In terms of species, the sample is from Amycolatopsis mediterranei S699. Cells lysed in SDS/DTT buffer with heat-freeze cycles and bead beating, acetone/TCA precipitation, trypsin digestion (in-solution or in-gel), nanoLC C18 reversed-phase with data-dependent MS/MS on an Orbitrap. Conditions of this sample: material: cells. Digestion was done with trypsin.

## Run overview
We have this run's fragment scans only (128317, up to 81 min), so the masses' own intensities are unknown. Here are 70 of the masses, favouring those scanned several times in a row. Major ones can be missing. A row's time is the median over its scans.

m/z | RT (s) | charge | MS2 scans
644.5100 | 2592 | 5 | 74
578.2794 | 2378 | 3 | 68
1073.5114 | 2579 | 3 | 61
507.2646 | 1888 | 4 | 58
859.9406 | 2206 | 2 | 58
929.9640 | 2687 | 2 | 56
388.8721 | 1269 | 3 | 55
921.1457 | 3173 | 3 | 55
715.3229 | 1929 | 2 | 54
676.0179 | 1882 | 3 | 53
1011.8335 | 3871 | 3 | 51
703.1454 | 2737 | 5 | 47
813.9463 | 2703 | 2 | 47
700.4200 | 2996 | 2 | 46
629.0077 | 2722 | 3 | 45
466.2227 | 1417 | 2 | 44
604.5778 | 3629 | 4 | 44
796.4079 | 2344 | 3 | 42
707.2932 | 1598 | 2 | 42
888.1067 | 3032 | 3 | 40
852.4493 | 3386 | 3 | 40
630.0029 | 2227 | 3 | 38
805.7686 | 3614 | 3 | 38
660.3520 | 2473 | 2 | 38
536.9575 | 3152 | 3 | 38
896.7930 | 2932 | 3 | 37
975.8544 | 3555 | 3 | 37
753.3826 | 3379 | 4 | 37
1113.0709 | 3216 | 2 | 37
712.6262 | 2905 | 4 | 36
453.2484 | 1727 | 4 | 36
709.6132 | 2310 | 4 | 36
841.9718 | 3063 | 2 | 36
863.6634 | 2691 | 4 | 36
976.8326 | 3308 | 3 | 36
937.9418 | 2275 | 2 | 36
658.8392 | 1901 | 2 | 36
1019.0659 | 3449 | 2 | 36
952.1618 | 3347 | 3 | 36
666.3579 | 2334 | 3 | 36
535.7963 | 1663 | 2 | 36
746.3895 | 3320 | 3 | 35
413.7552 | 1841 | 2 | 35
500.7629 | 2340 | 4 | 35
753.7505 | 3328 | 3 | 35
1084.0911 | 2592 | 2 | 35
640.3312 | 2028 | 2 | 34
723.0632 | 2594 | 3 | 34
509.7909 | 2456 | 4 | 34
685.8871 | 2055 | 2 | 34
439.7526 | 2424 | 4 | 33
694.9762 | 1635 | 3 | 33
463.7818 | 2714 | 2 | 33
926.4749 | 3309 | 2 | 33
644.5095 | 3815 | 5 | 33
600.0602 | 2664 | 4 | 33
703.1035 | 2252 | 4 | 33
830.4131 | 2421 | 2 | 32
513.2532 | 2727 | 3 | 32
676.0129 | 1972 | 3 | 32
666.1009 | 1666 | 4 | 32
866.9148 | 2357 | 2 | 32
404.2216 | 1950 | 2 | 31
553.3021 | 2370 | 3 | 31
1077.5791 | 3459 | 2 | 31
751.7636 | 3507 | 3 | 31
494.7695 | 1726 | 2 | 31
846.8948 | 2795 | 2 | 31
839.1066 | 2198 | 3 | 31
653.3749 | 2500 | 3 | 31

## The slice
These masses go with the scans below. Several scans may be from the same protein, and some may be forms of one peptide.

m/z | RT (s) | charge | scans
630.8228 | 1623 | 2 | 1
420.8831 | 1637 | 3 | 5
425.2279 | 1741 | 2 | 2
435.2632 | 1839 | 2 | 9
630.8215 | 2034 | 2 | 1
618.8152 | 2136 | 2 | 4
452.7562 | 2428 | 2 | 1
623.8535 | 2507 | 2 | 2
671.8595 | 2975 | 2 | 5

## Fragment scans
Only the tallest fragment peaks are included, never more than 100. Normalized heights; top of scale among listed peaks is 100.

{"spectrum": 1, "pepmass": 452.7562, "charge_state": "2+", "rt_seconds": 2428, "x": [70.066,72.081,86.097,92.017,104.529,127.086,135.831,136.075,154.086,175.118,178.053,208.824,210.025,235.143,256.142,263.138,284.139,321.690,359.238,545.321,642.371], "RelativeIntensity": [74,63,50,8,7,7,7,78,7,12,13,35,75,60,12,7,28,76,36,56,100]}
Fragment assignments: 175.12 [y1 +R], 359.24 [y3 +IA], 545.32 [y4 +W], 642.37 [y5 +P], 321.69 [y5++], 263.14 [b2 +VY], 235.14 [a2], 256.14 [PW-CO internal], 284.14 [PW internal], 70.07 [immonium P], 72.08 [immonium V], 86.10 [immonium L/I], 136.08 [immonium Y]
Sequence: VYPWIAR (0.98)
Protein: Glutamate synthase (NADPH/NADH) large chain (RAM_11740, A0A9R0NUF9)

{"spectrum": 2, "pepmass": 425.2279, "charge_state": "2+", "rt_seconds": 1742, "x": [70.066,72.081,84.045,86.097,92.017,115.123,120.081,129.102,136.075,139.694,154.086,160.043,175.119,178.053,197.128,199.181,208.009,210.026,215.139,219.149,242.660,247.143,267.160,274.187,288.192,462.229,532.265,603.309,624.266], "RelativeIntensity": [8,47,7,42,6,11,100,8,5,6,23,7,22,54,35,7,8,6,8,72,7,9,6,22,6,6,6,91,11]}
Fragment assignments: 175.12 [y1 +R], 274.19 [y2 +V], 603.31 [y5 +AEE], 247.14 [b2 +FV], 219.15 [a2], 72.08 [immonium V], 84.05 [immonium E-H2O], 120.08 [immonium F]
Sequence: FVAEEVR (0.95)
Protein: Glutamate synthase (NADPH/NADH) large chain (RAM_11740, A0A9R0NUF9)

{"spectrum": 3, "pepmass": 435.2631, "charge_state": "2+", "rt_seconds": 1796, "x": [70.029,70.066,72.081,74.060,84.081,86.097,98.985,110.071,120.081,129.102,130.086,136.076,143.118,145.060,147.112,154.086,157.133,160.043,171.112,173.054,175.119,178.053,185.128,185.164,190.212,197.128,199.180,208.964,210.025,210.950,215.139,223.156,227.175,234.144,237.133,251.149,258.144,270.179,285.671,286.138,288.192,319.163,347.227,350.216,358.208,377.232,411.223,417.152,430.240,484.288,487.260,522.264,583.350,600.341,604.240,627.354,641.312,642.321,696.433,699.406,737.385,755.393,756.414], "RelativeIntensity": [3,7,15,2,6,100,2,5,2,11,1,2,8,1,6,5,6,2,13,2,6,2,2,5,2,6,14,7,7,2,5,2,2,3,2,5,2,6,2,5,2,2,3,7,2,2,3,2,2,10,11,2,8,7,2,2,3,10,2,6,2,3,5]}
Fragment assignments: 175.12 [y1 +R], 430.24 [y4 +PTG], 487.26 [y5 +G], 600.34 [y6 +L], 699.41 [y7 +V], 350.22 [y7++], 171.11 [b2 +AV], 270.18 [b3 +V], 143.12 [a2], 70.07 [immonium P], 72.08 [immonium V], 74.06 [immonium T], 86.10 [immonium L/I]
Sequence: AVVLGPTGR (0.98)
Protein: Glutamate synthase (NADPH/NADH) large chain (RAM_11740, A0A9R0NUF9)

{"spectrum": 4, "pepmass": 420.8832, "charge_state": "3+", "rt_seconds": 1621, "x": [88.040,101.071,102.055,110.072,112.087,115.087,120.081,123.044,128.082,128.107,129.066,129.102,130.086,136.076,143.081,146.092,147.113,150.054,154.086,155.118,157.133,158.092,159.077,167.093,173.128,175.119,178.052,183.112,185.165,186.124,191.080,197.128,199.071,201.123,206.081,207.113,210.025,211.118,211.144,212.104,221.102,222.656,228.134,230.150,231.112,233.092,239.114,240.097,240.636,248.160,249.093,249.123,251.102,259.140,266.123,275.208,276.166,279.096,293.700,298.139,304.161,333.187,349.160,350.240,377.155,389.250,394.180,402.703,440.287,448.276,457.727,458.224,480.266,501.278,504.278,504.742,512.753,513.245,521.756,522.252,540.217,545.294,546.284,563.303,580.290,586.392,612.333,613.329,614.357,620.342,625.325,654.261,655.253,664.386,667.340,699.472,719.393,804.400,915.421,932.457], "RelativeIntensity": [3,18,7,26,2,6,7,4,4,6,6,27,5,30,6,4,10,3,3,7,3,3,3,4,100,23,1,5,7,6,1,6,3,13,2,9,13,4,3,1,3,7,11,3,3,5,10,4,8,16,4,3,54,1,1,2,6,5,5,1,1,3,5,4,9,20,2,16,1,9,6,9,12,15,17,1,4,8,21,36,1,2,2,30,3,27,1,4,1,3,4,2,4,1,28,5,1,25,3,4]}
Fragment assignments: 175.12 [y1 +R], 276.17 [y2 +T], 389.25 [y3 +L], 504.28 [y4 +D], 667.34 [y5 +Y], 804.40 [y6 +H], 402.70 [y6++], 932.46 [y7 +Q], 580.29 [y9++ +VQ], 201.12 [b2 +TV], 158.09 [y1-NH3], 259.14 [y2-NH3], 186.12 [y3-H2O++], 457.73 [y7-H2O++], 521.76 [y8-H2O++], 522.25 [y8-NH3++], 183.11 [b2-H2O], 173.13 [a2], 228.13 [VQ internal], 251.10 [YD-CO internal], 266.12 [QH internal], 279.10 [YD internal], 394.18 [QQH internal], 88.04 [immonium D], 101.07 [immonium Q], 110.07 [immonium H], 112.09 [immonium R-NH3], 136.08 [immonium Y]
Sequence: TVQQHYDLTR (0.99)
Protein: Glutamate synthase (NADPH/NADH) large chain (RAM_11740, A0A9R0NUF9)

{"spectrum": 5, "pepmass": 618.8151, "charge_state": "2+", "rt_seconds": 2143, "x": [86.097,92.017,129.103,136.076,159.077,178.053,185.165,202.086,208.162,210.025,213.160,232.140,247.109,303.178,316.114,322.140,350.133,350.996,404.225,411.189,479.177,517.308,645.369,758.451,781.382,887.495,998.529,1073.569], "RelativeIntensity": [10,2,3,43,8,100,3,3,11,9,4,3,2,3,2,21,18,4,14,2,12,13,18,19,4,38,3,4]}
Fragment assignments: -
Sequence: not identified

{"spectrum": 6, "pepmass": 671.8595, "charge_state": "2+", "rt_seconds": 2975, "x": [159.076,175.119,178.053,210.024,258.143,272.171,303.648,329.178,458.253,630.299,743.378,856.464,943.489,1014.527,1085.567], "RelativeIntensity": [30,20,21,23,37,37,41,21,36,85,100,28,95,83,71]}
Fragment assignments: 175.12 [y1 +R], 272.17 [y2 +P], 458.25 [y3 +W], 630.30 [y5 +GD], 743.38 [y6 +L], 856.46 [y7 +L], 943.49 [y8 +S], 1014.53 [y9 +A], 1085.57 [y10 +A], 159.08 [b2 +SA], 258.14 [b3 +V], 329.18 [b4 +A]
Sequence: SAVAASLLGDWPR (0.99)
Protein: Glutamate synthase (NADPH/NADH) large chain (RAM_11740, A0A9R0NUF9)

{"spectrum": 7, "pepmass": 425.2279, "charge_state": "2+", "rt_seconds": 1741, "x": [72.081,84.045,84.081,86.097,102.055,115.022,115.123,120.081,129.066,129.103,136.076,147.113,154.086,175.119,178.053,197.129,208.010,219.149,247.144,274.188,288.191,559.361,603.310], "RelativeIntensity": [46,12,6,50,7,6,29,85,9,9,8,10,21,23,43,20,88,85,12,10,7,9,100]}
The same precursor as scan 2 and at about the same time. Shared peaks include scan 2's b2, y1, y2 and y5.
Fragment assignments: 175.12 [y1 +R], 274.19 [y2 +V], 603.31 [y5 +AEE], 247.14 [b2 +FV], 219.15 [a2], 72.08 [immonium V], 84.05 [immonium E-H2O], 102.06 [immonium E], 120.08 [immonium F]
Sequence: FVAEEVR (0.80)
Protein: Glutamate synthase (NADPH/NADH) large chain (RAM_11740, A0A9R0NUF9), if the peptide is right

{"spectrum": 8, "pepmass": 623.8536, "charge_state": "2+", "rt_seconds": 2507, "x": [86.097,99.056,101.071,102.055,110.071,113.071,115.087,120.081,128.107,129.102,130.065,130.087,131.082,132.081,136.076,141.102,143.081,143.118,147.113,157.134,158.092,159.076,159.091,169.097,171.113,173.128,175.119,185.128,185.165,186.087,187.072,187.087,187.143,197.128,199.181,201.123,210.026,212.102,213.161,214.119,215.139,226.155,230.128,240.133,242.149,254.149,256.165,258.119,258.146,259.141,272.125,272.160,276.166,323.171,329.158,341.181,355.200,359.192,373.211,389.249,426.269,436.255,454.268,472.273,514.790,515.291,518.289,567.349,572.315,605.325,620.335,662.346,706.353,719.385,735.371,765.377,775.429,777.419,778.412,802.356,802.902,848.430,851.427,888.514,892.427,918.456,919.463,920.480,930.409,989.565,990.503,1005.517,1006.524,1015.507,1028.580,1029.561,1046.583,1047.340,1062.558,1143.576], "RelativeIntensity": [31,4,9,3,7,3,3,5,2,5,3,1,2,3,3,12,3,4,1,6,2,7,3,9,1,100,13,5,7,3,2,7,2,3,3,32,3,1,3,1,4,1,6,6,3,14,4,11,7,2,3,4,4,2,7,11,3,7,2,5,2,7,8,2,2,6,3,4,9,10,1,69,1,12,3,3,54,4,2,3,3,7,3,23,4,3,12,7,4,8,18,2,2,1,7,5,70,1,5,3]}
Fragment assignments: 175.12 [y1 +R], 276.17 [y2 +T], 389.25 [y3 +I], 518.29 [y4 +E], 605.33 [y5 +S], 662.35 [y6 +G], 775.43 [y7 +L], 888.51 [y8 +L], 989.57 [y9 +T], 1046.58 [y10 +G], 201.12 [b2 +TV], 258.15 [b3 +G], 359.19 [b4 +T], 472.27 [b5 +L], 158.09 [y1-NH3], 259.14 [y2-NH3], 1028.58 [y10-H2O], 1029.56 [y10-NH3], 514.79 [y10-H2O++], 240.13 [b3-H2O], 341.18 [b4-H2O], 454.27 [b5-H2O], 567.35 [b6-H2O], 173.13 [a2], 131.08 [GT-CO internal], 143.12 [LG-CO internal], 159.08 [GT internal], 171.11 [LG internal], 187.14 [TL-CO internal], 197.13 [TL-H2O internal], 215.14 [TL internal], 254.15 [GTL-H2O internal], 272.16 [GTL internal], 86.10 [immonium L/I], 102.06 [immonium E]
Sequence: TVGTLLGSEITR (0.99)
Protein: Glutamate synthase (NADPH/NADH) large chain (RAM_11740, A0A9R0NUF9)
Likely also present: AWAAEFGPSGVR (2+), giving 329.16 [b3], 515.29 [y5], 572.32 [y6], 719.39 [y7], 848.43 [y8], 919.46 [y9], 990.50 [y10]

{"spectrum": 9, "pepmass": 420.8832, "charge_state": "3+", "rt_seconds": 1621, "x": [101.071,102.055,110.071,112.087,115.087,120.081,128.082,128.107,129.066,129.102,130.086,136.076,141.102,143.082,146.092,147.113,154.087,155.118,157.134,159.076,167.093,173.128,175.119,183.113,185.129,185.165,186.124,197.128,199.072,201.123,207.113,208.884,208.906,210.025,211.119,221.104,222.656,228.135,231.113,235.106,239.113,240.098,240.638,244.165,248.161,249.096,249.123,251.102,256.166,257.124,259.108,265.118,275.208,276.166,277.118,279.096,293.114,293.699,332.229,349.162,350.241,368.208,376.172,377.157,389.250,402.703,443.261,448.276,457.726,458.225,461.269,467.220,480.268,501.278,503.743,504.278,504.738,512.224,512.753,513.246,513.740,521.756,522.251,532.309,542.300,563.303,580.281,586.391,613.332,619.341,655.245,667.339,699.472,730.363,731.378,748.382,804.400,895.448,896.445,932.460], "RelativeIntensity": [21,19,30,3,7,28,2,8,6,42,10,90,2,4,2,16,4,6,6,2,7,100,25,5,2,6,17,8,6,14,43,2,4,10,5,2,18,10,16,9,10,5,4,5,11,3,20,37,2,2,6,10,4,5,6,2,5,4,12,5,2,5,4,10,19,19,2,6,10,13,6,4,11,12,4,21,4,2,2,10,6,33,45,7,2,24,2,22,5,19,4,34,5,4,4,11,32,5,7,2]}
Same precursor as scan 4 and at about the same time. Recurring here: that scan's y1, y2, y3, y4, y5, y6, y6++ and y7.
Fragment assignments: 175.12 [y1 +R], 276.17 [y2 +T], 389.25 [y3 +L], 504.28 [y4 +D], 667.34 [y5 +Y], 804.40 [y6 +H], 402.70 [y6++], 932.46 [y7 +Q], 201.12 [b2 +TV], 186.12 [y3-H2O++], 457.73 [y7-H2O++], 521.76 [y8-H2O++], 522.25 [y8-NH3++], 183.11 [b2-H2O], 173.13 [a2], 228.14 [VQ internal], 251.10 [YD-CO internal], 257.12 [QQ internal], 279.10 [YD internal], 101.07 [immonium Q], 110.07 [immonium H], 112.09 [immonium R-NH3], 136.08 [immonium Y]
Sequence: TVQQHYDLTR (0.99)
Protein: Glutamate synthase (NADPH/NADH) large chain (RAM_11740, A0A9R0NUF9)
Likely also present: AYEFESAEGKK (3+), giving 147.11 [y1], 235.11 [b2], 275.21 [y2], 332.23 [y3], 461.27 [y4], 532.31 [y5], 619.34 [y6], 748.38 [y7], 895.45 [y8]

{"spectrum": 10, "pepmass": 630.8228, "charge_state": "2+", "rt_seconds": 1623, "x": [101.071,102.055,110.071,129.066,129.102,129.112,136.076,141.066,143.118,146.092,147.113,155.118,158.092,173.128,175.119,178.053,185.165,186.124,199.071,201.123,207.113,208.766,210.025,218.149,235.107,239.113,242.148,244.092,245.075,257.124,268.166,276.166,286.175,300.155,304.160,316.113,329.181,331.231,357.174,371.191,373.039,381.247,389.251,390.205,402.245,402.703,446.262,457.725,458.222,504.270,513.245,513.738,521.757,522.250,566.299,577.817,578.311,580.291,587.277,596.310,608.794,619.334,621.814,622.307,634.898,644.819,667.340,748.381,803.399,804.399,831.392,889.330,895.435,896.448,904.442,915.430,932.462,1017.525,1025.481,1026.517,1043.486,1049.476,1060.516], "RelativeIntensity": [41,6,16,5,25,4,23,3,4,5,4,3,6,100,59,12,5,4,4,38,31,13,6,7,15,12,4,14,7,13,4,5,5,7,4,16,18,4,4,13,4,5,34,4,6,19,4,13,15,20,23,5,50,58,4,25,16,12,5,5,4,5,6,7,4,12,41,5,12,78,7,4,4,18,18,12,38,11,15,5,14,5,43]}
Same neutral mass as scan 4, at another charge and at about the same time. The peaks in common include that scan's y1, y2, y3, y5, y6, y6++, y7 and y9++.
Fragment assignments: 175.12 [y1 +R], 276.17 [y2 +T], 389.25 [y3 +L], 667.34 [y5 +YD], 804.40 [y6 +H], 402.70 [y6++], 932.46 [y7 +Q], 1060.52 [y8 +Q], 580.29 [y9++ +V], 201.12 [b2 +TV], 329.18 [b3 +Q], 158.09 [y1-NH3], 915.43 [y7-NH3], 457.73 [y7-H2O++], 458.22 [y7-NH3++], 1043.49 [y8-NH3], 521.76 [y8-H2O++], 522.25 [y8-NH3++], 173.13 [a2], 621.81 [precursor-H2O++], 622.31 [precursor-NH3++], 257.12 [QQ internal], 101.07 [immonium Q], 110.07 [immonium H], 129.11 [immonium R], 136.08 [immonium Y]
Sequence: TVQQHYDLTR (0.99)
Protein: Glutamate synthase (NADPH/NADH) large chain (RAM_11740, A0A9R0NUF9)
Likely also present: NELTGEQVSQR (2+), giving 244.09 [b2], 357.17 [b3], 803.40 [y7], 904.44 [y8], 1017.53 [y9]

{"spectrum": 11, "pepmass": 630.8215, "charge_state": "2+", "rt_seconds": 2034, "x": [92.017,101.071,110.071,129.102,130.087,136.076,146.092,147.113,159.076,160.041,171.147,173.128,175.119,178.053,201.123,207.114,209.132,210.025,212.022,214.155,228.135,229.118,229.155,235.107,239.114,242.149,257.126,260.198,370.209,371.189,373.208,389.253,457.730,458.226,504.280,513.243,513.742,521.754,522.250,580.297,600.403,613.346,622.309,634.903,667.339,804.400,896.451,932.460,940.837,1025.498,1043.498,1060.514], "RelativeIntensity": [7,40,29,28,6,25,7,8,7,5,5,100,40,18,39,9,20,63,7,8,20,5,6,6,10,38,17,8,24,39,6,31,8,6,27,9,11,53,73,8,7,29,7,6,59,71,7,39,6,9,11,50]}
The same neutral mass as scan 4, at another charge, but 7 min later. The peaks in common include scan 4's b2, y1, y3, y4, y5, y6, y7 and y9++.
Fragment assignments: 175.12 [y1 +R], 389.25 [y3 +LT], 504.28 [y4 +D], 667.34 [y5 +Y], 804.40 [y6 +H], 932.46 [y7 +Q], 1060.51 [y8 +Q], 580.30 [y9++ +V], 201.12 [b2 +TV], 457.73 [y7-H2O++], 458.23 [y7-NH3++], 1043.50 [y8-NH3], 521.75 [y8-H2O++], 522.25 [y8-NH3++], 173.13 [a2], 622.31 [precursor-NH3++], 228.14 [VQ internal], 229.12 [DL internal], 257.13 [QQ internal], 101.07 [immonium Q], 110.07 [immonium H], 136.08 [immonium Y]
Sequence: TVQQHYDLTR (0.99)
Protein: Glutamate synthase (NADPH/NADH) large chain (RAM_11740, A0A9R0NUF9)

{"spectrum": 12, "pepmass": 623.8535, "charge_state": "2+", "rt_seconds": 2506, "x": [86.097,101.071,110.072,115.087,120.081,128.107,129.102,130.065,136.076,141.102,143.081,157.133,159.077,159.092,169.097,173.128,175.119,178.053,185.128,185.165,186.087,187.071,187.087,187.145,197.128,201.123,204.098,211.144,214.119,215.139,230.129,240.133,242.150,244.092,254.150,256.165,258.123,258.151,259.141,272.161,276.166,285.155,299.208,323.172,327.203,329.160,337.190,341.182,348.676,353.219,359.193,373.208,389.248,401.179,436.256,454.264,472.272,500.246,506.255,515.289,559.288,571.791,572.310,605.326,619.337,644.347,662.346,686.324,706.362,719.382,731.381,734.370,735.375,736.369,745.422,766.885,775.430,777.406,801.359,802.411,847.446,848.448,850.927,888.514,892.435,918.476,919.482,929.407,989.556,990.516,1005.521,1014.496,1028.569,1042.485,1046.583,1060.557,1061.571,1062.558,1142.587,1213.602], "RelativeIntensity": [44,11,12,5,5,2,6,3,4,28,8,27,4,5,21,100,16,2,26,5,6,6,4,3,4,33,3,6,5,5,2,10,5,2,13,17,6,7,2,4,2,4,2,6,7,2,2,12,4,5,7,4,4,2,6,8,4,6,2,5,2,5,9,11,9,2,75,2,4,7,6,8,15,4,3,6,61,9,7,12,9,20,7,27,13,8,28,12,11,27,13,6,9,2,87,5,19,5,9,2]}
Same precursor as scan 8 and at about the same time. Recurring here: scan 8's y2, y3, y5, y6, y7, y8, y9 and y10.
Fragment assignments: 175.12 [y1 +R], 276.17 [y2 +T], 389.25 [y3 +I], 605.33 [y5 +SE], 662.35 [y6 +G], 775.43 [y7 +L], 888.51 [y8 +L], 989.56 [y9 +T], 1046.58 [y10 +G], 201.12 [b2 +TV], 359.19 [b4 +GT], 472.27 [b5 +L], 259.14 [y2-NH3], 1028.57 [y10-H2O], 240.13 [b3-H2O], 341.18 [b4-H2O], 454.26 [b5-H2O], 173.13 [a2], 159.08 [GT internal], 187.15 [TL-CO internal], 197.13 [TL-H2O internal], 215.14 [TL internal], 254.15 [GTL-H2O internal], 272.16 [GTL internal], 86.10 [immonium L/I]
Sequence: TVGTLLGSEITR (0.99)
Protein: Glutamate synthase (NADPH/NADH) large chain (RAM_11740, A0A9R0NUF9)
Likely also present: ALAAALDLETTR (2+), giving 185.13 [b2], 256.17 [b3], 327.20 [b4], 506.26 [y4], 619.34 [y5], 734.37 [y6], 847.45 [y7], 1060.56 [y10]

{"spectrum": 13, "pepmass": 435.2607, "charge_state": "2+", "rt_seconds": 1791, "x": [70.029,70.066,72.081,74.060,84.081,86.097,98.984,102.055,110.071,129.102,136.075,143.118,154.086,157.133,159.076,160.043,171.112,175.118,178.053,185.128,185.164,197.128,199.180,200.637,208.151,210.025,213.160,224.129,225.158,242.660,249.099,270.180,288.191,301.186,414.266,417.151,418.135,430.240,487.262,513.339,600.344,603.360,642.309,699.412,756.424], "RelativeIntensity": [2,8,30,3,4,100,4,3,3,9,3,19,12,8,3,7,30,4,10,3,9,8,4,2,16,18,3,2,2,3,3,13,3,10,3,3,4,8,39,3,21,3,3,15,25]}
Same precursor as scan 3 and at about the same time. Recurring here: that scan's b2, b3, y1, y4, y5, y6 and y7.
Fragment assignments: 175.12 [y1 +R], 430.24 [y4 +PTG], 487.26 [y5 +G], 600.34 [y6 +L], 699.41 [y7 +V], 171.11 [b2 +AV], 270.18 [b3 +V], 143.12 [a2], 159.08 [TG internal], 185.16 [VL-CO internal], 213.16 [VL internal], 70.07 [immonium P], 72.08 [immonium V], 74.06 [immonium T], 86.10 [immonium L/I]
Sequence: AVVLGPTGR (0.90)
Protein: Glutamate synthase (NADPH/NADH) large chain (RAM_11740, A0A9R0NUF9)

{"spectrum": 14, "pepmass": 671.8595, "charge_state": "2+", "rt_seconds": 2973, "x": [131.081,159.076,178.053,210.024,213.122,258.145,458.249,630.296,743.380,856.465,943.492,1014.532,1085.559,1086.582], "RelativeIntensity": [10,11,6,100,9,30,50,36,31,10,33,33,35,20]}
Same precursor as scan 6 and at about the same time. Shared peaks include that scan's b3, y3, y5, y6, y7, y8, y9 and y10.
Fragment assignments: 458.25 [y3 +WPR], 630.30 [y5 +GD], 743.38 [y6 +L], 856.47 [y7 +L], 943.49 [y8 +S], 1014.53 [y9 +A], 1085.56 [y10 +A], 159.08 [b2 +SA], 258.15 [b3 +V], 131.08 [a2]
Sequence: SAVAASLLGDWPR (0.99)
Protein: Glutamate synthase (NADPH/NADH) large chain (RAM_11740, A0A9R0NUF9)

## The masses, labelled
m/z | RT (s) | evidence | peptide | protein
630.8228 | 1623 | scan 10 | TVQQHYDLTR | Glutamate synthase (NADPH/NADH) large chain (A0A9R0NUF9)
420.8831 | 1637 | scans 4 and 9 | TVQQHYDLTR | Glutamate synthase (NADPH/NADH) large chain (A0A9R0NUF9)
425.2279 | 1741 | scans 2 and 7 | FVAEEVR | Glutamate synthase (NADPH/NADH) large chain (A0A9R0NUF9)
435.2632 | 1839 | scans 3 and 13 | AVVLGPTGR | Glutamate synthase (NADPH/NADH) large chain (A0A9R0NUF9)
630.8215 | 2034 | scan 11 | TVQQHYDLTR | Glutamate synthase (NADPH/NADH) large chain (A0A9R0NUF9)
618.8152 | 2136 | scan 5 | no label | -
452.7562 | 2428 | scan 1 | VYPWIAR | Glutamate synthase (NADPH/NADH) large chain (A0A9R0NUF9)
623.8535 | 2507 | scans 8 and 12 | TVGTLLGSEITR | Glutamate synthase (NADPH/NADH) large chain (A0A9R0NUF9)
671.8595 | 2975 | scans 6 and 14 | SAVAASLLGDWPR | Glutamate synthase (NADPH/NADH) large chain (A0A9R0NUF9)

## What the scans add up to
- Scans 1, 2, 3, 4, 6, 8, 9, 10, 11, 12, 13 and 14: 6 peptides of Glutamate synthase (NADPH/NADH) large chain (RAM_11740, A0A9R0NUF9). These scans cover residues 978-984, 1170-1176, 1273-1284, 1405-1413 and 1455-1477 of its 1517 residues. Scan 7 may belong here too.